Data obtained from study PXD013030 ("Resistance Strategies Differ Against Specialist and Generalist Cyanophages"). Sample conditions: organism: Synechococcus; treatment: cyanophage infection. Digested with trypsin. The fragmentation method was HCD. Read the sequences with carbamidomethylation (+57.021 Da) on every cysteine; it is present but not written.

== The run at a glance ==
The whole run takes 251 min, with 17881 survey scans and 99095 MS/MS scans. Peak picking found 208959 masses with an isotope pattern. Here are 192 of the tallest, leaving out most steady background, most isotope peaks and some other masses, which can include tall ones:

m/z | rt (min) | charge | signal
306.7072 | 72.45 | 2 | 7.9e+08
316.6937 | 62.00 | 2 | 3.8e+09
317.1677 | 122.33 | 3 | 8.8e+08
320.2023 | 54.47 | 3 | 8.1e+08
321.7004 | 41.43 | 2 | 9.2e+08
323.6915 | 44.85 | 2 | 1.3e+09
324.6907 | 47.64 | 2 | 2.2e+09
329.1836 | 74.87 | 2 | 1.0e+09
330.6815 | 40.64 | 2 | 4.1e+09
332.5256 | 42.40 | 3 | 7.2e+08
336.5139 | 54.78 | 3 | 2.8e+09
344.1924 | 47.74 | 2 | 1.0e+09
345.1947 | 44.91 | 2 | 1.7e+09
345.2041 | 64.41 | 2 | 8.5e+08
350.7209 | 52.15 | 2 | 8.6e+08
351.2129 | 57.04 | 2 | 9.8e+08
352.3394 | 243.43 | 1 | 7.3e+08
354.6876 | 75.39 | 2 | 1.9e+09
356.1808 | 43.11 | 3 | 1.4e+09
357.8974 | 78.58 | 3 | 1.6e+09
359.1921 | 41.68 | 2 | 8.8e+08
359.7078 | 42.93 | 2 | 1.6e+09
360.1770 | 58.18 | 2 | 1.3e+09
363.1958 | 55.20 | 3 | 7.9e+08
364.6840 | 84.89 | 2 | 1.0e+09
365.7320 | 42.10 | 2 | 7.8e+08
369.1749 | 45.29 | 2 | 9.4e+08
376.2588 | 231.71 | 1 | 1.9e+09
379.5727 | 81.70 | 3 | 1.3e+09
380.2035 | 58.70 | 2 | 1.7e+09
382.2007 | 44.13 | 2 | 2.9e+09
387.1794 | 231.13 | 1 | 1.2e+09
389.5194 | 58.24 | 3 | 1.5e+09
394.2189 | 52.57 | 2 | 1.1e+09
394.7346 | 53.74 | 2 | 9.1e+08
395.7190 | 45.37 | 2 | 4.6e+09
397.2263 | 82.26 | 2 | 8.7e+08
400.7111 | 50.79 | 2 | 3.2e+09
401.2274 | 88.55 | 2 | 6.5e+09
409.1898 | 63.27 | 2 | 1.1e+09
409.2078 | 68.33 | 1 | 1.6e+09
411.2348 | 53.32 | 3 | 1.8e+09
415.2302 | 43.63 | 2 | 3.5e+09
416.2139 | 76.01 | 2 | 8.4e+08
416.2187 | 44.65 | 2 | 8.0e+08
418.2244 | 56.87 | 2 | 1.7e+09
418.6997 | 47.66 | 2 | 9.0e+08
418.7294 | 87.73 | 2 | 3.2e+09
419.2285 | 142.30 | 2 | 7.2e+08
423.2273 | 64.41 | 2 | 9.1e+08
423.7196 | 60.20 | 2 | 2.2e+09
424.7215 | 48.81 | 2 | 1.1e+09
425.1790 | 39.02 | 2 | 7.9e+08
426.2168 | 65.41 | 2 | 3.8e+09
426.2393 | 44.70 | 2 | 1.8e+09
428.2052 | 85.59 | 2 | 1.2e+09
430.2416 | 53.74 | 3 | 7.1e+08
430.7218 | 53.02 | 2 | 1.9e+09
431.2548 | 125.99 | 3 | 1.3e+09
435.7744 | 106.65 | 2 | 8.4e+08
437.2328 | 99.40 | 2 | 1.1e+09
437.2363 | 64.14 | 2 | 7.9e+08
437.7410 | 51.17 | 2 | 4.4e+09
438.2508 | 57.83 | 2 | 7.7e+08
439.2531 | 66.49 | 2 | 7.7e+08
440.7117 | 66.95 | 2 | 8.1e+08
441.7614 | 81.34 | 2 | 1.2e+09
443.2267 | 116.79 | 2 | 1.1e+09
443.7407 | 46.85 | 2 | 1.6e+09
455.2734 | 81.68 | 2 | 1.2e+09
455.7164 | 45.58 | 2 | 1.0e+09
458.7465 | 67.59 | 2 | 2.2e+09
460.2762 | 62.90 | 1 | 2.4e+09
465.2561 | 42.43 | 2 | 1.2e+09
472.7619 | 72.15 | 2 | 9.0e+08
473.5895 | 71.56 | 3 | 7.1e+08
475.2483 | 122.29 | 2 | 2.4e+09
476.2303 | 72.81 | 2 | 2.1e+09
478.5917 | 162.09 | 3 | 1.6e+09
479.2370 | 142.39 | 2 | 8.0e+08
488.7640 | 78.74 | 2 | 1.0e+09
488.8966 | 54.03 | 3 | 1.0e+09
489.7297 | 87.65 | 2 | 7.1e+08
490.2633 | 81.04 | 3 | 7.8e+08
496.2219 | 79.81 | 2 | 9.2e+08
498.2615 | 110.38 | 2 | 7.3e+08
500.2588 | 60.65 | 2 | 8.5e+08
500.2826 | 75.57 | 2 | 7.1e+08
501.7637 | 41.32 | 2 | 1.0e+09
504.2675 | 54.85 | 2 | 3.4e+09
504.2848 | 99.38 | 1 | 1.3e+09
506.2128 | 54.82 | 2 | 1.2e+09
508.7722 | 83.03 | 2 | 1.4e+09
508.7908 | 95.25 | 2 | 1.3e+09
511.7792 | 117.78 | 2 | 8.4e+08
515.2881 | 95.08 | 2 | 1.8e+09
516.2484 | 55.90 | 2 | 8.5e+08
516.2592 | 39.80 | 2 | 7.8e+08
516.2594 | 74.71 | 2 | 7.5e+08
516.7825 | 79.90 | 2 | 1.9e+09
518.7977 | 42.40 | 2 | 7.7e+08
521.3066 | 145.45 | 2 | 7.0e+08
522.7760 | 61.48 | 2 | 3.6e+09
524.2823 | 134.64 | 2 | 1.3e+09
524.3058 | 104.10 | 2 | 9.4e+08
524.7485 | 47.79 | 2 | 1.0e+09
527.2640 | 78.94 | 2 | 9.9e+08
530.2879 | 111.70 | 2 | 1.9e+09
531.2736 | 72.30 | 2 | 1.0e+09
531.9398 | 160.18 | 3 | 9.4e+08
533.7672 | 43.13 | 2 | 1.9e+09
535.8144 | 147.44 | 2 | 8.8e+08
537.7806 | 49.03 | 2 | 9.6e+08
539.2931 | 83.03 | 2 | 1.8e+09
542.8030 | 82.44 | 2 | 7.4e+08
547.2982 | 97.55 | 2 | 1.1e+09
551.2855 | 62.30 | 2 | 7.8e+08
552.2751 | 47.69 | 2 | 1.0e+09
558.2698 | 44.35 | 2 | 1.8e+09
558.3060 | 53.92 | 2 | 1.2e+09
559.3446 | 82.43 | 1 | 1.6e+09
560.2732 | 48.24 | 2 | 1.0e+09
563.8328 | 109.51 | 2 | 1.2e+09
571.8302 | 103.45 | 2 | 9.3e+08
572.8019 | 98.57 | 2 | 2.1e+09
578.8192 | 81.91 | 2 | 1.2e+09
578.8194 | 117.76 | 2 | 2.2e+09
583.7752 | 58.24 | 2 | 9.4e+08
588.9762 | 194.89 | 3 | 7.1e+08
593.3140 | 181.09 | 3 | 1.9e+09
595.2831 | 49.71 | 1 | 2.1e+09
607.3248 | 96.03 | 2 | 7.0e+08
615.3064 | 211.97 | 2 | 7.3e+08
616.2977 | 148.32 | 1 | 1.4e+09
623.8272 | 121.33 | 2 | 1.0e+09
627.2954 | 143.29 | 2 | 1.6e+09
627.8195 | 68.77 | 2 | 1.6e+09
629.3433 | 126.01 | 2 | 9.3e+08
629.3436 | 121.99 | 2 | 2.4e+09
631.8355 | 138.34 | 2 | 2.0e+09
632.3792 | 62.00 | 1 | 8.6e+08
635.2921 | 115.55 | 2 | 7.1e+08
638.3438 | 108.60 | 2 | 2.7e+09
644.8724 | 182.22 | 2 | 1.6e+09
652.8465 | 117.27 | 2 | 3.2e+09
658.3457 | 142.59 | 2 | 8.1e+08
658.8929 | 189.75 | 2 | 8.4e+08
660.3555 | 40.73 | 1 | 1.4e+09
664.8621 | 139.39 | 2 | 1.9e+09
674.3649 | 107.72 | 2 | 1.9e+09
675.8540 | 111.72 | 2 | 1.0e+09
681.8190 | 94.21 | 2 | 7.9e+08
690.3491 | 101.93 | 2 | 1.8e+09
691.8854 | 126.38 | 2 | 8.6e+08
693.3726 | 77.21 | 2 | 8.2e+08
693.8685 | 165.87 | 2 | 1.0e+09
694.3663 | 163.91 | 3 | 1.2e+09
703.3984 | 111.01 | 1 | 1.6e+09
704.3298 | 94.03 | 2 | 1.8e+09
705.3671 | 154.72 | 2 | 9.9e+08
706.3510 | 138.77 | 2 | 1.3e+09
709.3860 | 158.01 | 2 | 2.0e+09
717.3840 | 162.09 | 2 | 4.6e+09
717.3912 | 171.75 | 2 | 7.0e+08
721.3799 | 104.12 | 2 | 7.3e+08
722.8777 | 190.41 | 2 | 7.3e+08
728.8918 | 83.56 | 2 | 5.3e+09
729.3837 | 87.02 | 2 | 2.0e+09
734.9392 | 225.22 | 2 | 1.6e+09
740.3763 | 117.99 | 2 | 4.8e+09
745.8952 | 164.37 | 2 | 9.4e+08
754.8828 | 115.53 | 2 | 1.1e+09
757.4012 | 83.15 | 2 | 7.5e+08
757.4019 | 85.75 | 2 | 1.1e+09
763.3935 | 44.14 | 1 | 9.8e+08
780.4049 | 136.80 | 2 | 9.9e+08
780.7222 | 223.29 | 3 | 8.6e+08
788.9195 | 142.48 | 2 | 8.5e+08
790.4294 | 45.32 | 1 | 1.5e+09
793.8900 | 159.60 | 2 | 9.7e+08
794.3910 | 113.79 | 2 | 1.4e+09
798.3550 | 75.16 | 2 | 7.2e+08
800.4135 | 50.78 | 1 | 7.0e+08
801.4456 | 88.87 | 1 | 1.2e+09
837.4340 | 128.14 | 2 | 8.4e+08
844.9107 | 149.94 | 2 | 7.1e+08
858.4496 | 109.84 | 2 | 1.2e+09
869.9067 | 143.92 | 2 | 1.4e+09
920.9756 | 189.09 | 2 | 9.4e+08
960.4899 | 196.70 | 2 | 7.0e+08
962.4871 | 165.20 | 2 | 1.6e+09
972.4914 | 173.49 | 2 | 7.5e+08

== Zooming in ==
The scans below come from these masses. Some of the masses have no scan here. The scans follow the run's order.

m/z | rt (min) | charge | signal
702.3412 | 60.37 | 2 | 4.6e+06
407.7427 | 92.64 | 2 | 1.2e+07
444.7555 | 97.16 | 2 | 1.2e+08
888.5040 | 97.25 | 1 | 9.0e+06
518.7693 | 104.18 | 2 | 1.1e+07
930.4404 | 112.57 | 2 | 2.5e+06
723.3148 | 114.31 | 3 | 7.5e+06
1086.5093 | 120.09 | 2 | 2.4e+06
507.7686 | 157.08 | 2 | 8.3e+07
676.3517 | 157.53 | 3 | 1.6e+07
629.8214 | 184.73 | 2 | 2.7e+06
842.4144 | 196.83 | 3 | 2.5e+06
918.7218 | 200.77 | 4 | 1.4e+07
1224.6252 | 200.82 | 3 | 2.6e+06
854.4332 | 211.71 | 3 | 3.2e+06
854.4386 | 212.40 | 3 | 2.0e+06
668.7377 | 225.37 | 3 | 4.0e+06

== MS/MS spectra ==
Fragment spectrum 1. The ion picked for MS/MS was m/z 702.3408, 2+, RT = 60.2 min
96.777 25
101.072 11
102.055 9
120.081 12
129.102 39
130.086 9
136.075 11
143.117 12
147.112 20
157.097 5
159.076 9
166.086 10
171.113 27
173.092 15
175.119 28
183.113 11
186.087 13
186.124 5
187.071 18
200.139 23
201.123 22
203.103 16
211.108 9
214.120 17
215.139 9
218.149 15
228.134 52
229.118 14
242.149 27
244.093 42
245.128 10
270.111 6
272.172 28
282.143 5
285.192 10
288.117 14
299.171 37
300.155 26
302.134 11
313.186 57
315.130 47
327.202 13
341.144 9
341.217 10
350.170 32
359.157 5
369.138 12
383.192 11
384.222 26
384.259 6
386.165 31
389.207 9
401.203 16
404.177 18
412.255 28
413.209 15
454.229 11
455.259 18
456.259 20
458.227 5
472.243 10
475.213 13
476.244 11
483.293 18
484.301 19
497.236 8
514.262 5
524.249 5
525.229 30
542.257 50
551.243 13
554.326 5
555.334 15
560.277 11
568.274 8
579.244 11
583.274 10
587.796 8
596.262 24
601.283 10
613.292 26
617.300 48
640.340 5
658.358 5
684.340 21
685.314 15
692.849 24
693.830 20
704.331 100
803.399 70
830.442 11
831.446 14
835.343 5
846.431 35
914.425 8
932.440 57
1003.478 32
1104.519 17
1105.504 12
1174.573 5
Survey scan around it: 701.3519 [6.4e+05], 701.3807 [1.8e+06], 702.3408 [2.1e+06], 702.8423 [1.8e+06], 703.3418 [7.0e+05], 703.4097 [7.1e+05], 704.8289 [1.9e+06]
Peak identities:
147.112  y1 +K
218.149  y2 +A
560.277  y8
617.300  y9 +G
704.331  y10 +S
803.399  y11 +V
932.440  y12 +E
1003.478  y13 +A
1104.519  y14 +T
171.113  b2 +LG
300.155  b3 +E
401.203  b4 +T
472.243  b5 +A
601.283  b6 +E
129.102  y1-H2O
130.086  y1-NH3
200.139  y2-H2O
201.123  y2-NH3
914.425  y12-H2O
282.143  b3-H2O
383.192  b4-H2O
454.229  b5-H2O
583.274  b6-H2O
143.117  a2
693.830  parent-NH3++
186.087  int(GGA)
288.117  int(GET)
302.134  int(ETA)
359.157  int(GETA)
102.055  immonium E
Suggested sequence: LGETAEVSGGGGGGGAK
Estimated probability: 99%

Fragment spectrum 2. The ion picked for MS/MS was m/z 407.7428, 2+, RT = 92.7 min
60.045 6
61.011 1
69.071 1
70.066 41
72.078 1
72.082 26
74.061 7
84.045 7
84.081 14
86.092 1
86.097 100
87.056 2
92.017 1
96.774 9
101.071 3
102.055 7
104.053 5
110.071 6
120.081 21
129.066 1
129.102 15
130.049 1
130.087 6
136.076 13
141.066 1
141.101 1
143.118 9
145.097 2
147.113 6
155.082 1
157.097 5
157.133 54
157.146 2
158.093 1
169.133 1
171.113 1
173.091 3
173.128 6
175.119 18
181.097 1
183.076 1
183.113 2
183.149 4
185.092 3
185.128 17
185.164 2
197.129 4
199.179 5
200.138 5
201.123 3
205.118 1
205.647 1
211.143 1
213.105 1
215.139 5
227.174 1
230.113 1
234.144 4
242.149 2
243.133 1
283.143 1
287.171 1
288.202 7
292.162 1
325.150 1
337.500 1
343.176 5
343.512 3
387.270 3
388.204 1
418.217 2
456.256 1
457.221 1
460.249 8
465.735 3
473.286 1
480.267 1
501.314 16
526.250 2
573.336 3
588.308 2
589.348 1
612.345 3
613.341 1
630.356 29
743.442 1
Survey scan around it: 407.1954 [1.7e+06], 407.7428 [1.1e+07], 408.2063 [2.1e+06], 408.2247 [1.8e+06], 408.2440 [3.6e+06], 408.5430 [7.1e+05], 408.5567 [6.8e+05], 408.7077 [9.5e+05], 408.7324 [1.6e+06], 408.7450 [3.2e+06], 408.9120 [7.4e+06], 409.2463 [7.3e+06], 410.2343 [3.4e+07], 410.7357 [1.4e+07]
Peak identities:
175.119  y1 +R
288.202  y2 +I
387.270  y3 +V
501.314  y4 +N
630.356  y5 +E
743.442  y6 +L
185.128  b2 +AL
158.093  y1-NH3
612.345  y5-H2O
157.133  a2
215.139  int(LE-CO)
243.133  int(LE)
72.082  immonium V
84.045  immonium E-H2O
86.097  immonium L/I
87.056  immonium N
102.055  immonium E
Suggested sequence: ALENVIR
Estimated probability: 95%

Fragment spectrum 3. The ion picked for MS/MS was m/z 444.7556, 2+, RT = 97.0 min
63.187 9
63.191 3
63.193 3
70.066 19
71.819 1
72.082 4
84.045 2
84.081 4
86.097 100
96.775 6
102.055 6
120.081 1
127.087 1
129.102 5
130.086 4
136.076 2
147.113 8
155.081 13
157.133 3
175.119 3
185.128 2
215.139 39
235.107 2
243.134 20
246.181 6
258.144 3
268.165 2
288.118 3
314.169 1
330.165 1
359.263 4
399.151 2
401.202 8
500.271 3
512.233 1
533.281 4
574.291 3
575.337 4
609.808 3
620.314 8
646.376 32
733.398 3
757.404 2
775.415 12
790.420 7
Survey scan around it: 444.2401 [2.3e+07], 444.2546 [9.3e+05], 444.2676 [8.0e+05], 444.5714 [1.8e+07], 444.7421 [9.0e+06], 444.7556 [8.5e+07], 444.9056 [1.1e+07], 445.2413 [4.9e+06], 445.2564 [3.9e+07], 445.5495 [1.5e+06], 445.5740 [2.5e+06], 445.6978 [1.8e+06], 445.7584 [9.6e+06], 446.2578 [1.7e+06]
Peak identities:
147.113  y1 +K
246.181  y2 +V
359.263  y3 +L
575.337  y5 +SE
646.376  y6 +A
775.415  y7 +E
243.134  b2 +LE
314.169  b3 +A
401.202  b4 +S
129.102  y1-H2O
130.086  y1-NH3
757.404  y7-H2O
512.233  b5-H2O
215.139  a2
288.118  int(EAS)
330.165  int(SEL)
72.082  immonium V
84.045  immonium E-H2O
84.081  immonium K-NH3
86.097  immonium L/I
102.055  immonium E
Suggested sequence: LEASELVK
Estimated probability: 99%

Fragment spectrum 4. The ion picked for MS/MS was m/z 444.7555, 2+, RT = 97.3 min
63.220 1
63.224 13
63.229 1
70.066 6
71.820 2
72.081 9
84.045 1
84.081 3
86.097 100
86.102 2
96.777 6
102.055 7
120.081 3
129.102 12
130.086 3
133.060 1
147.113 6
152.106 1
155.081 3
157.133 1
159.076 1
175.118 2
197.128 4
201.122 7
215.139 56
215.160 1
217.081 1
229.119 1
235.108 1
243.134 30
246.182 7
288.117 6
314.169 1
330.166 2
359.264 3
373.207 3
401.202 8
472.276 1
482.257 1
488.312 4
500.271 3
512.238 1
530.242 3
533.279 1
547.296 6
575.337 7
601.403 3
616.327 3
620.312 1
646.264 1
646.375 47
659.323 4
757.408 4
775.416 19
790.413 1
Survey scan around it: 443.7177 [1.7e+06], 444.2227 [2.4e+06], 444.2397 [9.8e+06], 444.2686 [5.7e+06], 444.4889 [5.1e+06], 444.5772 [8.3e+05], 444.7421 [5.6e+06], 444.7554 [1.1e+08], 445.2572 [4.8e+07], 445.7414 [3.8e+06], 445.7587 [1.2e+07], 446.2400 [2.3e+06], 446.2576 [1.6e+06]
Same precursor as scan 3 and at about the same time. The peaks in common include scan 3's b3, b4, y1, y2, y3, y5, y6 and y7.
Peak identities:
147.113  y1 +K
246.182  y2 +V
359.264  y3 +L
488.312  y4 +E
575.337  y5 +S
646.375  y6 +A
775.416  y7 +E
243.134  b2 +LE
314.169  b3 +A
401.202  b4 +S
530.242  b5 +E
129.102  y1-H2O
130.086  y1-NH3
757.408  y7-H2O
512.238  b5-H2O
215.139  a2
373.207  a4
159.076  int(AS)
217.081  int(SE)
288.117  int(EAS)
330.166  int(SEL)
72.081  immonium V
84.045  immonium E-H2O
84.081  immonium K-NH3
86.097  immonium L/I
102.055  immonium E
Suggested sequence: LEASELVK
Estimated probability: 99%

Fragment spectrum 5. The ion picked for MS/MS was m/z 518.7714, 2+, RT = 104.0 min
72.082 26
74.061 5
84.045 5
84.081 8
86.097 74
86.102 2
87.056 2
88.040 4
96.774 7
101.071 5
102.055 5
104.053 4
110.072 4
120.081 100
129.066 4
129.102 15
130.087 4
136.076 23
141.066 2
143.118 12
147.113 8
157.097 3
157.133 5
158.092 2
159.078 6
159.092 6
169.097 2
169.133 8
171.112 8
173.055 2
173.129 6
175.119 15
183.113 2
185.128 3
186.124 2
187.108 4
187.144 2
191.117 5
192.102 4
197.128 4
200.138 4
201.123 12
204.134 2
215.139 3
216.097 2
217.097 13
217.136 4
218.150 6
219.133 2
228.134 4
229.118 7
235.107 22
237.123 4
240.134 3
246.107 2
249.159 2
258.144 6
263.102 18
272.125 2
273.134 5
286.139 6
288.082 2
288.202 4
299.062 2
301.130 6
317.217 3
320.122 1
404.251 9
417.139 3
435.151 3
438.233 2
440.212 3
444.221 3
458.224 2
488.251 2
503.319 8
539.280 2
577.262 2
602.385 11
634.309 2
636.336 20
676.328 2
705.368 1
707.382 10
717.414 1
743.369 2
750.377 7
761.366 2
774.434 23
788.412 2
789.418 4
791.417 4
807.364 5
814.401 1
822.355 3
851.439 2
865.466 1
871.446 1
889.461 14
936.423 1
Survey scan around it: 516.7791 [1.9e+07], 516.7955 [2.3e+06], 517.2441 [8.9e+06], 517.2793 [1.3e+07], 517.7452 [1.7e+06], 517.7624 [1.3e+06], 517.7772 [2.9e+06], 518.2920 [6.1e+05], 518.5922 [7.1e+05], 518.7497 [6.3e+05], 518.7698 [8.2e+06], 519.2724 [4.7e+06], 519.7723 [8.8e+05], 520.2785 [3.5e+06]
Peak identities:
147.113  y1 +K
218.150  y2 +A
317.217  y3 +V
404.251  y4 +S
503.319  y5 +V
602.385  y6 +V
717.414  y7 +D
774.434  y8 +G
889.461  y9 +D
263.102  b2 +FD
320.122  b3 +G
435.151  b4 +D
129.102  y1-H2O
130.087  y1-NH3
200.138  y2-H2O
201.123  y2-NH3
871.446  y9-H2O
417.139  b4-H2O
235.107  a2
240.134  int(SVA-H2O)
258.144  int(SVA)
272.125  int(GDV)
288.082  int(DGD)
72.082  immonium V
84.081  immonium K-NH3
88.040  immonium D
120.081  immonium F
Suggested sequence: FDGDVVSVAK
Estimated probability: 99%

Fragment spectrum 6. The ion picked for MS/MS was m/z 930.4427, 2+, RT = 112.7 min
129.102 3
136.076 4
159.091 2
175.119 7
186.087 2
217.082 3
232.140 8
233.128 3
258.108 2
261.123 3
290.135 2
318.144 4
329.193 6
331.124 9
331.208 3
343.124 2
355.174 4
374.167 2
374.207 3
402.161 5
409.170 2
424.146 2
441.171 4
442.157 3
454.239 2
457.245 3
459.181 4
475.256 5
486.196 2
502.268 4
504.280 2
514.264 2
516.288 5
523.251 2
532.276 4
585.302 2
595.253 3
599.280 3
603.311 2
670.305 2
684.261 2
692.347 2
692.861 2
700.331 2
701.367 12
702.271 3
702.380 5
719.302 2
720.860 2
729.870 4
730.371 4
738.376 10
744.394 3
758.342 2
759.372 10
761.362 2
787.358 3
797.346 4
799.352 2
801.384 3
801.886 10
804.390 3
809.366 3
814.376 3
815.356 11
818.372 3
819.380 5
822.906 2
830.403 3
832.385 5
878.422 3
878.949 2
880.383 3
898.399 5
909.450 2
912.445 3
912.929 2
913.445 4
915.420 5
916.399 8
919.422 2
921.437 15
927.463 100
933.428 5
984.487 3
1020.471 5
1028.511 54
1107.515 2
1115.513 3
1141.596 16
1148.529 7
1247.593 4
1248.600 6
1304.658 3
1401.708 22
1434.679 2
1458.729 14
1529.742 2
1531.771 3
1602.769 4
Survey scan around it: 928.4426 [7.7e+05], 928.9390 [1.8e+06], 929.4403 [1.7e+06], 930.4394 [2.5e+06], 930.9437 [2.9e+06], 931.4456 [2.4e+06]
Peak identities:
175.119  y1 +R
502.268  y4 +VNN
818.372  y8
919.422  y9 +T
1020.471  y10 +T
1148.529  y11 +Q
1247.593  y12 +V
801.384  y15++ +PAW
258.108  b2 +QE
409.170  b4-NH3
595.253  b5-NH3
159.091  immonium W
801.886  y15++ M+1
819.380  y8 M+1
1248.600  y12 M+1
Suggested sequence: QEPAWVQTTGSGDVNNR selected as M+1
Estimated probability: 90%

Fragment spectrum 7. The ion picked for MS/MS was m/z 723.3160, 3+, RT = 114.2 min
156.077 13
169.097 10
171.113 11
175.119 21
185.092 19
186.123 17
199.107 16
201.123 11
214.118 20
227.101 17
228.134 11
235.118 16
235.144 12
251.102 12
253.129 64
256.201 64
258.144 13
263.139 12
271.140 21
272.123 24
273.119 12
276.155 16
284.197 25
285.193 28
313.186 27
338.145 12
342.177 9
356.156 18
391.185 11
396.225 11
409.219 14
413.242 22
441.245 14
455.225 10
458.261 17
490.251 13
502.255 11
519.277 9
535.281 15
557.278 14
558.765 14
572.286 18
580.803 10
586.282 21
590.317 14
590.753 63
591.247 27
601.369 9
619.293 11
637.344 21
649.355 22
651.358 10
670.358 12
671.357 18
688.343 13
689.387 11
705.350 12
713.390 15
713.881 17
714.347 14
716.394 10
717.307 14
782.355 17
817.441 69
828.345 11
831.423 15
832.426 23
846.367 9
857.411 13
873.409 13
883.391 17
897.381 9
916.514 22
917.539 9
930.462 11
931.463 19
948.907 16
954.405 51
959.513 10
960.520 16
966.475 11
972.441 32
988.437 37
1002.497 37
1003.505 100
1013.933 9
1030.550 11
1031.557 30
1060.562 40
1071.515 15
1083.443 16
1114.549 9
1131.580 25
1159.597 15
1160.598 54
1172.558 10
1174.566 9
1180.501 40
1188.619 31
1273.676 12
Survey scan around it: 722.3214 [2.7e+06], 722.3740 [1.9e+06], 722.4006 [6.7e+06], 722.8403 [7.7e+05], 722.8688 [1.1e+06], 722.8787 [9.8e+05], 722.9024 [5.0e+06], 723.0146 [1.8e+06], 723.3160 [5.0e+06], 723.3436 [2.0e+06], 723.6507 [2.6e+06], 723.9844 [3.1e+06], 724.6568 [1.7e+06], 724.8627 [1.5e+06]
Peak identities:
276.155  y2 +EK
391.185  y3 +D
490.251  y4 +V
619.293  y5 +E
782.355  y6 +Y
897.381  y7 +D
954.405  y8 +G
1083.443  y9 +E
1180.501  y10 +P
590.753  y10++
883.391  y16++
948.907  y17++ +M
272.123  b3 +AAE
873.409  b9
988.437  b10 +D
258.144  y2-H2O
846.367  y15-NH3++
717.307  parent-H2O+++
Suggested sequence: AAEMGKDGIDPEGDYEVDEK
Estimated probability: 99%

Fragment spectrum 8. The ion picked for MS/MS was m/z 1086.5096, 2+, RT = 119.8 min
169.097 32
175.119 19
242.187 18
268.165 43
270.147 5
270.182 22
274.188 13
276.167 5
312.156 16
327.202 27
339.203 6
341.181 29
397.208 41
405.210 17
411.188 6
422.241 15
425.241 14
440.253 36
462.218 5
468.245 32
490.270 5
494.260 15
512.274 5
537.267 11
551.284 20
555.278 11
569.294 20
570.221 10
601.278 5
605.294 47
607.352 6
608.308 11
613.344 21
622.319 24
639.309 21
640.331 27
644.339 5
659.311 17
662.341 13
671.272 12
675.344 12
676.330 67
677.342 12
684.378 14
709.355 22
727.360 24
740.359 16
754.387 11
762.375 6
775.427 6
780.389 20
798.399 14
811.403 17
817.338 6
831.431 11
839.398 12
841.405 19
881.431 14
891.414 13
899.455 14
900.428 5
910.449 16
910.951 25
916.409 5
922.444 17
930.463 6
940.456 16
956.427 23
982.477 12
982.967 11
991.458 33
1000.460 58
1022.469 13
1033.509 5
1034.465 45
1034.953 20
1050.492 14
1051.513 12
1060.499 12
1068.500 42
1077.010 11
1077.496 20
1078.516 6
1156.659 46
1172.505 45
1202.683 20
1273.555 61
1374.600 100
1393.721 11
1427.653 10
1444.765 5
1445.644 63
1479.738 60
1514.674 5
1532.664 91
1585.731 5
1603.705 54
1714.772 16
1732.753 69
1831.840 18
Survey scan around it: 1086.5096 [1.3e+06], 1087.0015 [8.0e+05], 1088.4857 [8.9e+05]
Peak identities:
175.119  y1 +R
405.210  y3 +TE
639.309  y5 +SF
740.359  y6 +T
841.405  y7 +T
956.427  y8 +D
1172.505  y10 +SE
1273.555  y11 +T
1374.600  y12 +T
1445.644  y13 +A
1532.664  y14 +S
1603.705  y15 +A
1732.753  y16 +E
1831.840  y17 +V
916.409  y17++
1000.460  y19++ +PA
270.147  b3 +ATP
341.181  b4 +A
440.253  b5 +V
569.294  b6 +E
640.331  b7 +A
727.360  b8 +S
798.399  b9 +A
899.455  b10 +T
1514.674  y14-H2O
991.458  y19-H2O++
422.241  b5-H2O
551.284  b6-H2O
622.319  b7-H2O
709.355  b8-H2O
780.389  b9-H2O
881.431  b10-H2O
982.477  b11-H2O
1077.496  parent-H2O++
169.097  int(PA)
268.165  int(PAV)
397.208  int(PAVE)
468.245  int(PAVEA)
555.278  int(PAVEAS)
Suggested sequence: ATPAVEASATTSEDTTSFTER
Estimated probability: 90%

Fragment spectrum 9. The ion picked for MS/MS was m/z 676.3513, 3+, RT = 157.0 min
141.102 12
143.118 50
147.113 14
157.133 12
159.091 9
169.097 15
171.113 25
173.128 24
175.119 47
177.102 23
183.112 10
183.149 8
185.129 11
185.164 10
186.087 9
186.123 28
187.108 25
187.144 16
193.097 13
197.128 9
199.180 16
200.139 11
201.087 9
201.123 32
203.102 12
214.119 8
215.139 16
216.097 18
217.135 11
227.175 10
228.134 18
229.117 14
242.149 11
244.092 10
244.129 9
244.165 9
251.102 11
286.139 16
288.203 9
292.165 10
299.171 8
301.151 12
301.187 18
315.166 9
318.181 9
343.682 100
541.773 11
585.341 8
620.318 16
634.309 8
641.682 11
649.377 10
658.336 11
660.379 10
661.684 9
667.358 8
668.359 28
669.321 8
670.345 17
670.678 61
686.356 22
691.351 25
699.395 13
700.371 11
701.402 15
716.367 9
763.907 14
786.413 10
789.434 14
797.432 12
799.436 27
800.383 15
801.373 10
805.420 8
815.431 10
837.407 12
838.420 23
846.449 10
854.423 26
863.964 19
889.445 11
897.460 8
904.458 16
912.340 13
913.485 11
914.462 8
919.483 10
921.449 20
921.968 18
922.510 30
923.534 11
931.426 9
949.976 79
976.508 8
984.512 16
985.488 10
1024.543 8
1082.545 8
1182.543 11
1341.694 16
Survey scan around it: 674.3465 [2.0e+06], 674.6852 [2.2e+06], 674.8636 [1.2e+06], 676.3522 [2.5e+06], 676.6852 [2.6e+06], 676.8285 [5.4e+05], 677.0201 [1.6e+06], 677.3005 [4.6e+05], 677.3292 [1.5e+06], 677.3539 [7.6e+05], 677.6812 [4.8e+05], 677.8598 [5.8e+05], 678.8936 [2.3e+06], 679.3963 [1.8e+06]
Peak identities:
175.119  y1 +R
686.356  y5
343.682  y5++
801.373  y6 +D
914.462  y7 +I
699.395  y12++
763.907  y13++ +E
799.436  y14++ +A
863.964  y15++ +E
921.449  y16++ +D
949.976  y17++ +G
186.123  b2 +KG
301.151  b3 +D
800.383  b8
1341.694  b13
668.359  y5-H2O
669.321  y5-NH3
897.460  y7-NH3
169.097  b2-NH3
670.345  parent-H2O+++
670.678  parent-NH3+++
Suggested sequence: KGDEAEAVILSIDPERER
Estimated probability: 99%

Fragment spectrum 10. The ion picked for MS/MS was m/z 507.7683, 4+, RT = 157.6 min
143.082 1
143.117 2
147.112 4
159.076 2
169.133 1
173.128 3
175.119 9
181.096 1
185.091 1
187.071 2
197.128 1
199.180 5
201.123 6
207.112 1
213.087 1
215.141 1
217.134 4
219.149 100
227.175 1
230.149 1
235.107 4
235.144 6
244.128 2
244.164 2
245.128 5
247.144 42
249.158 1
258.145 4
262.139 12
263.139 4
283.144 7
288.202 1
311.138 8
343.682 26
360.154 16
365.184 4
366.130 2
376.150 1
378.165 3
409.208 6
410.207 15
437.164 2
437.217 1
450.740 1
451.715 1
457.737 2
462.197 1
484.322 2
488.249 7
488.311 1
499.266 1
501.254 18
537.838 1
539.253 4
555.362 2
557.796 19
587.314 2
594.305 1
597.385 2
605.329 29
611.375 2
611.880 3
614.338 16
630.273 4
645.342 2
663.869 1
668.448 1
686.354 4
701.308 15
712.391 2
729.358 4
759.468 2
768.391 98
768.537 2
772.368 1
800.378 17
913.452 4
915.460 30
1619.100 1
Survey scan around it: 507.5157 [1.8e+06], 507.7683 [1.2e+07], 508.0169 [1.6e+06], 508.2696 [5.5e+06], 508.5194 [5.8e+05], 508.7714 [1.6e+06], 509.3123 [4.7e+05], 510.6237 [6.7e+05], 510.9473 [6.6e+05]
Peak identities:
175.119  y1 +R
686.354  y5
343.682  y5++
457.737  y7++ +ID
501.254  y8++ +S
557.796  y9++ +L
614.338  y10++ +I
663.869  y11++ +V
630.273  b6
701.308  b7 +A
800.378  b8 +V
Suggested sequence: KGDEAEAVILSIDPERER selected as M+1
Estimated probability: 90%

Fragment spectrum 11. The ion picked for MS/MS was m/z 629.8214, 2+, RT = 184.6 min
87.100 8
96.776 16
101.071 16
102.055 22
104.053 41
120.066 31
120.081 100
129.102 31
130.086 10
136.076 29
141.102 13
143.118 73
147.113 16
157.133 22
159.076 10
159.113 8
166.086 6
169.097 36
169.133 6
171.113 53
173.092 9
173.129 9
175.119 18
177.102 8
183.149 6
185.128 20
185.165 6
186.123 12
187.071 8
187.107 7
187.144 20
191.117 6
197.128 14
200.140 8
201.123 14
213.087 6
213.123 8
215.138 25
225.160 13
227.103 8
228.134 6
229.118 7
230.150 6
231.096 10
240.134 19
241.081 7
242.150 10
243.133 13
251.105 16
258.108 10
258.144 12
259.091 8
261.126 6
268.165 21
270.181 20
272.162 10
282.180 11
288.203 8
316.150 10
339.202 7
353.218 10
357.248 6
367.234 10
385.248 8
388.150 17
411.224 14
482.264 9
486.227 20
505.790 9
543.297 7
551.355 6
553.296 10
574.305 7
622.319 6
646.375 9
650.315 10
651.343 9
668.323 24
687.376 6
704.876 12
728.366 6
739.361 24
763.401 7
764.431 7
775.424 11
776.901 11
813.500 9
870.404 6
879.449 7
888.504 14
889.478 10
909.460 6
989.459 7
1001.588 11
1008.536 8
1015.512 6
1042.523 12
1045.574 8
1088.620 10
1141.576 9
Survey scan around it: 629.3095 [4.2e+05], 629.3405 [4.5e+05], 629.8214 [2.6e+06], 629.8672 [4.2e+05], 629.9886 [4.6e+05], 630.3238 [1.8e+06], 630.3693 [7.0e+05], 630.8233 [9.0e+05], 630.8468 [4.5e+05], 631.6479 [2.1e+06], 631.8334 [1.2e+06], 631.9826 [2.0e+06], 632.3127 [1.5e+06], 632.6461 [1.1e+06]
Peak identities:
120.066  y1 +T
251.105  y2 +M
989.459  y10
171.113  b2 +GL
270.181  b3 +V
367.234  b4 +P
551.355  b6 +AI
1008.536  b11
102.055  y1-H2O
143.118  a2
258.108  int(AAD)
268.165  int(VPA)
282.180  int(PAI)
411.224  int(PAIE)
482.264  int(PAIEA)
553.296  int(PAIEAA)
104.053  immonium M
Suggested sequence: GLVPAIEAADAMT
Estimated probability: 99%

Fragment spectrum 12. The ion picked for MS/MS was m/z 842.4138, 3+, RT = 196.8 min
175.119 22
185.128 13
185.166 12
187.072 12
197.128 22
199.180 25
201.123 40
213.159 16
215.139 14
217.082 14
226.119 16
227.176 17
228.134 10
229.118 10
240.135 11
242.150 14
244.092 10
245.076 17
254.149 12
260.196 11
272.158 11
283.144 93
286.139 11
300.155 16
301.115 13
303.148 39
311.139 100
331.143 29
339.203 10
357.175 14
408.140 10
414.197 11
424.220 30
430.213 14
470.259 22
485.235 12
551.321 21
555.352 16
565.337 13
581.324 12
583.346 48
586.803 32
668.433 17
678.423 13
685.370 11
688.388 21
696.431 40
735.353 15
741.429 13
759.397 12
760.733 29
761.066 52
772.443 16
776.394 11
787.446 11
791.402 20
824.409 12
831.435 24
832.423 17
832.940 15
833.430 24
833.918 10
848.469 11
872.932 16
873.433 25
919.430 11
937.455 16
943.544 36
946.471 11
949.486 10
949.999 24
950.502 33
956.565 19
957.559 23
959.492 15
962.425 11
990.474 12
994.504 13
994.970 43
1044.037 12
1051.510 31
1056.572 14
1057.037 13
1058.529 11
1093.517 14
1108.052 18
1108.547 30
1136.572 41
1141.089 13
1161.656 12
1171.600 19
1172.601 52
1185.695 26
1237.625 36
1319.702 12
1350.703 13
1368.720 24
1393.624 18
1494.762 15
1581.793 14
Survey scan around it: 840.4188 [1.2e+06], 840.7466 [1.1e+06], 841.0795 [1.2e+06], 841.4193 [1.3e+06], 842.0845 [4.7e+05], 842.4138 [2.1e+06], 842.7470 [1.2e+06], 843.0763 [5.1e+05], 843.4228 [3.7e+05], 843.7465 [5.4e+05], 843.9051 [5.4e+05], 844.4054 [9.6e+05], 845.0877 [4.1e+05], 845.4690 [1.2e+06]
Peak identities:
260.196  y2 +LK
551.321  y5 +GAY
688.388  y6 +H
787.446  y7 +V
950.502  y8 +Y
1136.572  y10 +GE
1237.625  y11 +T
1350.703  y12 +L
1494.762  y14 +GS
1581.793  y15 +S
791.402  y15++
872.932  y16++ +Y
937.455  y17++ +E
994.970  y18++ +D
1051.510  y19++ +I
1108.052  y20++ +I
311.139  b2 +YF
424.220  b3 +I
283.144  a2
254.149  int(LTG-H2O)
272.158  int(LTG)
408.140  int(DEY)
873.433  y16++ M+1
1108.547  y20++ M+1
Suggested sequence: YFIIDEYSGSLTGEYVHGAYLK
Estimated probability: 99%

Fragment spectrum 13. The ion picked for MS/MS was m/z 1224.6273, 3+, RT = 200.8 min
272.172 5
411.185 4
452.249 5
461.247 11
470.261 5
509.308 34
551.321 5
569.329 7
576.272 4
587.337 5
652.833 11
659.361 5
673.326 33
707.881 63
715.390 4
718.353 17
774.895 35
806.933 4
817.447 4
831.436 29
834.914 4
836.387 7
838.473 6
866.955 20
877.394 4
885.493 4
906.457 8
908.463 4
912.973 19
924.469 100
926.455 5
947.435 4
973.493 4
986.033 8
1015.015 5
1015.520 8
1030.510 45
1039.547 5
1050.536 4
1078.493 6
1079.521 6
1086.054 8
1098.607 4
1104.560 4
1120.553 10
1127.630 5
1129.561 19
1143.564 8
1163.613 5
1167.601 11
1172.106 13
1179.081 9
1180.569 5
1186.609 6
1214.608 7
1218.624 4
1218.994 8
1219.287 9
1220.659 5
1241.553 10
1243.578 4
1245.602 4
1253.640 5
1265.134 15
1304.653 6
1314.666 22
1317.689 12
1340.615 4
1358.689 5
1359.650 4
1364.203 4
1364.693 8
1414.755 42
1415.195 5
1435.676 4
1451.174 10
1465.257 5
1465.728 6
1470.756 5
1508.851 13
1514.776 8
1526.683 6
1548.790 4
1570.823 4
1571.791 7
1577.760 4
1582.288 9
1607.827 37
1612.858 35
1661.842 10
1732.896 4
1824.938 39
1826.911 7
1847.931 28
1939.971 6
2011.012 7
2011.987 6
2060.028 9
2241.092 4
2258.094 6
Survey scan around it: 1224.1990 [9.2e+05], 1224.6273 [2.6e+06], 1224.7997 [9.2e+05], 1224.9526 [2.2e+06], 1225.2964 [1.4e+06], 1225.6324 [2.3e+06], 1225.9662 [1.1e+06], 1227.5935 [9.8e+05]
Peak identities:
509.308  y5
838.473  y8 +SLE
1220.659  y12
1317.689  y13 +P
659.361  y13++
1414.755  y14 +P
707.881  y14++
1612.858  y16 +PT
806.933  y16++
1824.938  y18 +PD
912.973  y18++
1939.971  y19 +D
2011.012  y20 +A
926.455  b8
1039.547  b9 +L
1167.601  b10 +Q
1304.653  b11 +H
652.833  b11++
718.353  b12++ +M
1548.790  b13 +L
774.895  b13++
831.436  b14++ +I
1732.896  b15 +A
866.955  b15++
1847.931  b16 +D
924.469  b16++
2060.028  b18 +PD
1030.510  b18++
2258.094  b20 +PT
1129.561  b20++
1582.288  b29++
1364.693  y26-H2O++
2241.092  b20-NH3
1120.553  b20-H2O++
1359.650  b25-NH3++
1218.624  parent-H2O+++
411.185  int(PDPT)
Suggested sequence: DSERPEIVLQHMLIADPDPTPPPEGVSLEPPAPK
Estimated probability: 90%

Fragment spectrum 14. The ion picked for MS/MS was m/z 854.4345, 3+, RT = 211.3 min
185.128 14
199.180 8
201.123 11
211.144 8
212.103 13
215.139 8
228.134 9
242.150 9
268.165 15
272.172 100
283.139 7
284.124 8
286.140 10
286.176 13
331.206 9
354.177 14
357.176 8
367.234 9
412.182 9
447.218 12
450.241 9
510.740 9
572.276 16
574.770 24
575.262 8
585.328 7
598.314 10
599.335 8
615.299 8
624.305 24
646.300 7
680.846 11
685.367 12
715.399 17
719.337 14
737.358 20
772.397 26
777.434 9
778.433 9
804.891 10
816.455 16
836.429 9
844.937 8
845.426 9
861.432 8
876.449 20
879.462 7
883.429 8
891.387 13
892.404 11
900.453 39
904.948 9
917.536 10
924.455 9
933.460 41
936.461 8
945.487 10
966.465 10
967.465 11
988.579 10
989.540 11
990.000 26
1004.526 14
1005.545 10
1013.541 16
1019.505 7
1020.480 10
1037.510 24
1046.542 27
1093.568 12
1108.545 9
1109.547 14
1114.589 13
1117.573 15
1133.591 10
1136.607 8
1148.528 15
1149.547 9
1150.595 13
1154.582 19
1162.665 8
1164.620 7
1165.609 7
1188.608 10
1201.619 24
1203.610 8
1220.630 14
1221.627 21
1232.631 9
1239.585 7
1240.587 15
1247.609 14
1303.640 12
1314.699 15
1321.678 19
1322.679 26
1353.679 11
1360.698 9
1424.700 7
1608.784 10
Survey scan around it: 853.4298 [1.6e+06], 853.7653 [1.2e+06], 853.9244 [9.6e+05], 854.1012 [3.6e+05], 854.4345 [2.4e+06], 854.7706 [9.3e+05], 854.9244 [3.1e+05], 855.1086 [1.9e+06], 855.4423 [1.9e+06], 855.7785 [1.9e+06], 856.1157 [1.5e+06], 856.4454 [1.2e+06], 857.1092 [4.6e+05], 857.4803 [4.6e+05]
Peak identities:
272.172  y2 +PR
572.276  y5 +NAD
685.367  y6 +L
772.397  y7 +S
900.453  y8 +Q
1013.541  y9 +I
1114.589  y10 +T
1201.619  y11 +S
1314.699  y12 +L
450.241  b5
737.358  b8 +ADT
1020.480  b11 +PAD
510.740  b11++
1148.528  b12 +Q
574.770  b12++
1247.609  b13 +V
624.305  b13++
1360.698  b14 +L
680.846  b14++
883.429  y8-NH3
719.337  b8-H2O
615.299  b13-H2O++
284.124  int(PAD)
412.182  int(PADQ)
Suggested sequence: GAHLAADTPADQVLSTIQSLNADPR
Estimated probability: 99%

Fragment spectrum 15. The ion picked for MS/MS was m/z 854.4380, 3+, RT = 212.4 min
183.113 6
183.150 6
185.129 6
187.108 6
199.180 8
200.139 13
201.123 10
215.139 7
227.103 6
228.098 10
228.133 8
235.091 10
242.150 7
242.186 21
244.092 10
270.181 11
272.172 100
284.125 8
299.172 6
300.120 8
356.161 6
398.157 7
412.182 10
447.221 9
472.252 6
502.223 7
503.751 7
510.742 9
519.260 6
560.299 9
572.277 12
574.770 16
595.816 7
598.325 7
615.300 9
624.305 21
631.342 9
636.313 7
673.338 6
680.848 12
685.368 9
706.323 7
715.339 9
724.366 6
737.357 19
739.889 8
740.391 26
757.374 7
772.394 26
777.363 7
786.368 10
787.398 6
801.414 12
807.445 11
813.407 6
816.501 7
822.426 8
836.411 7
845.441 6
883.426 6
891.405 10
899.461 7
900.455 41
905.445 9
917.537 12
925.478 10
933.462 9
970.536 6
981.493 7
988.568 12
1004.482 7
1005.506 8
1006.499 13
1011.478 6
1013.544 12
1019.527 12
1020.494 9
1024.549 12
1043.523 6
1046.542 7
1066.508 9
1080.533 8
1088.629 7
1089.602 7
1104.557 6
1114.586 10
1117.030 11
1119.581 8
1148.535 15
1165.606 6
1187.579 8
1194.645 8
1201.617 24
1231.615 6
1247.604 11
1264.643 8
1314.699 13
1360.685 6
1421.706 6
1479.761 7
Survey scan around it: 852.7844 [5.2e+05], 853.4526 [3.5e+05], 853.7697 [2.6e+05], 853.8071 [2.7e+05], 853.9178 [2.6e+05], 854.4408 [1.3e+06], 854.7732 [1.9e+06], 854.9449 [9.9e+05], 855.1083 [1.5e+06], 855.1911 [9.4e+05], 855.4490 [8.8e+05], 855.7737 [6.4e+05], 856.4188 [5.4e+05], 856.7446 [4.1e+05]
The same precursor as scan 14. The peaks in common include that scan's y5, y6, y7, y8, y9, y10, y11 and y12.
Peak identities:
272.172  y2 +PR
572.277  y5 +NAD
685.368  y6 +L
772.394  y7 +S
900.455  y8 +Q
1013.544  y9 +I
1114.586  y10 +T
1201.617  y11 +S
1314.699  y12 +L
636.313  b7
737.357  b8 +T
905.445  b10 +PA
510.742  b11++ +D
1148.535  b12 +Q
574.770  b12++
1247.604  b13 +V
624.305  b13++
1360.685  b14 +L
680.848  b14++
724.366  b15++ +S
883.426  y8-NH3
615.300  b13-H2O++
822.426  b17-H2O++
1043.523  b21-H2O++
284.125  int(PAD)
299.172  int(LNA)
412.182  int(PADQ)
Suggested sequence: GAHLAADTPADQVLSTIQSLNADPR
Estimated probability: 99%

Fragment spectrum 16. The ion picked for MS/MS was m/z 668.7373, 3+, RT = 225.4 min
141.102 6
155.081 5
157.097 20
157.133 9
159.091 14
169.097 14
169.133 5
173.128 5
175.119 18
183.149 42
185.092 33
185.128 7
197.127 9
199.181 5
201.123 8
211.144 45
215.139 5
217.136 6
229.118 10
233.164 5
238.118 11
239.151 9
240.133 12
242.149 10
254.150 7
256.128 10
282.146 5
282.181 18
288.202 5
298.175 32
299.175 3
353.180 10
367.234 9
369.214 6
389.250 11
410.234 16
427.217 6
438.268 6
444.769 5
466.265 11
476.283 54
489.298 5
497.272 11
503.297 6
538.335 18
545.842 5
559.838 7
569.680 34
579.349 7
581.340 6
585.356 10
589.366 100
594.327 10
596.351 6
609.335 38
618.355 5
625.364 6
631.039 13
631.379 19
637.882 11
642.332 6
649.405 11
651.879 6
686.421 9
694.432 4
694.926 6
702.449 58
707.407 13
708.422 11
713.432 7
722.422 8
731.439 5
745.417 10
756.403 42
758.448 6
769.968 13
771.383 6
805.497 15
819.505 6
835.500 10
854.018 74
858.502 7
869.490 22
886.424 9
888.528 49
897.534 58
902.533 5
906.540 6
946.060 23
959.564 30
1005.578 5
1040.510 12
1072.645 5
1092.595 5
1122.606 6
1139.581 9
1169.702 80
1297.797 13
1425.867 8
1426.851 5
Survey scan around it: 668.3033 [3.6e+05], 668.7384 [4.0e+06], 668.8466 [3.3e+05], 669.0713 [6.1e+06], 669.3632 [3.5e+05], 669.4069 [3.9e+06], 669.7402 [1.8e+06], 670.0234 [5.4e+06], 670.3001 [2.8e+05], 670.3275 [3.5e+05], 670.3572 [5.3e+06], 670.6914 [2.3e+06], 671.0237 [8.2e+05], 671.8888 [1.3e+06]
Peak identities:
175.119  y1 +R
288.202  y2 +L
389.250  y3 +T
476.283  y4 +S
589.366  y5 +I
702.449  y6 +L
888.528  y7 +W
444.769  y7++
959.564  y8 +A
1072.645  y9 +L
1169.702  y10 +P
585.356  y10++
1297.797  y11 +K
649.405  y11++
1425.867  y12 +Q
713.432  y12++
769.968  y13++ +L
805.497  y14++ +A
854.018  y15++ +P
569.680  y15+++
897.534  y16++ +S
946.060  y17++ +P
631.039  y17+++
211.144  b2 +LP
298.175  b3 +S
466.265  b5 +PA
579.349  b6 +L
707.407  b7 +Q
835.500  b8 +K
651.879  b12++
708.422  b13++ +L
906.540  b17-H2O++
183.149  a2
438.268  a5
141.102  int(PA-CO)
157.097  int(PS-CO)
157.133  int(AL-CO)
169.097  int(PA)
173.128  int(IS-CO)
185.092  int(PS)
185.128  int(AL)
197.127  int(TL-H2O)
201.123  int(IS)
215.139  int(TL)
238.118  int(SPA-H2O)
242.149  int(LQ)
256.128  int(SPA)
282.146  int(PSP)
282.181  int(PAL)
353.180  int(PSPA)
369.214  int(SPAL)
538.335  int(PALQK)
581.340  int(PLAWL)
594.327  int(PSPALQ)
694.432  int(PLAWLI)
159.091  immonium W
631.379  y17+++ M+1
Suggested sequence: LPSPALQKPLAWLISTLR
Estimated probability: 99%

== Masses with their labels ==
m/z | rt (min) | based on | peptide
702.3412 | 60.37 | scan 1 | LGETAEVSGGGGGGGAK
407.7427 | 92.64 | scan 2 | ALENVIR
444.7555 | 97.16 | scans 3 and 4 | LEASELVK
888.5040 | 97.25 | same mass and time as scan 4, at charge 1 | LEASELVK
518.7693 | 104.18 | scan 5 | FDGDVVSVAK
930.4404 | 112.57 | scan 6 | QEPAWVQTTGSGDVNNR selected as M+1
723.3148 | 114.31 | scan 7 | AAEMGKDGIDPEGDYEVDEK
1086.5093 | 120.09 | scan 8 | ATPAVEASATTSEDTTSFTER
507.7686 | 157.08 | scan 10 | KGDEAEAVILSIDPERER selected as M+1
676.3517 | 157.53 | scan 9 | KGDEAEAVILSIDPERER
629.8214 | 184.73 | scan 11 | GLVPAIEAADAMT
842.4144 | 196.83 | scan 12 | YFIIDEYSGSLTGEYVHGAYLK
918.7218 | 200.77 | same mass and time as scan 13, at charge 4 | DSERPEIVLQHMLIADPDPTPPPEGVSLEPPAPK
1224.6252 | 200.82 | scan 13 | DSERPEIVLQHMLIADPDPTPPPEGVSLEPPAPK
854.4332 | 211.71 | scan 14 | GAHLAADTPADQVLSTIQSLNADPR
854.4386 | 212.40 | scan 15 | GAHLAADTPADQVLSTIQSLNADPR
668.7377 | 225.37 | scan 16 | LPSPALQKPLAWLISTLR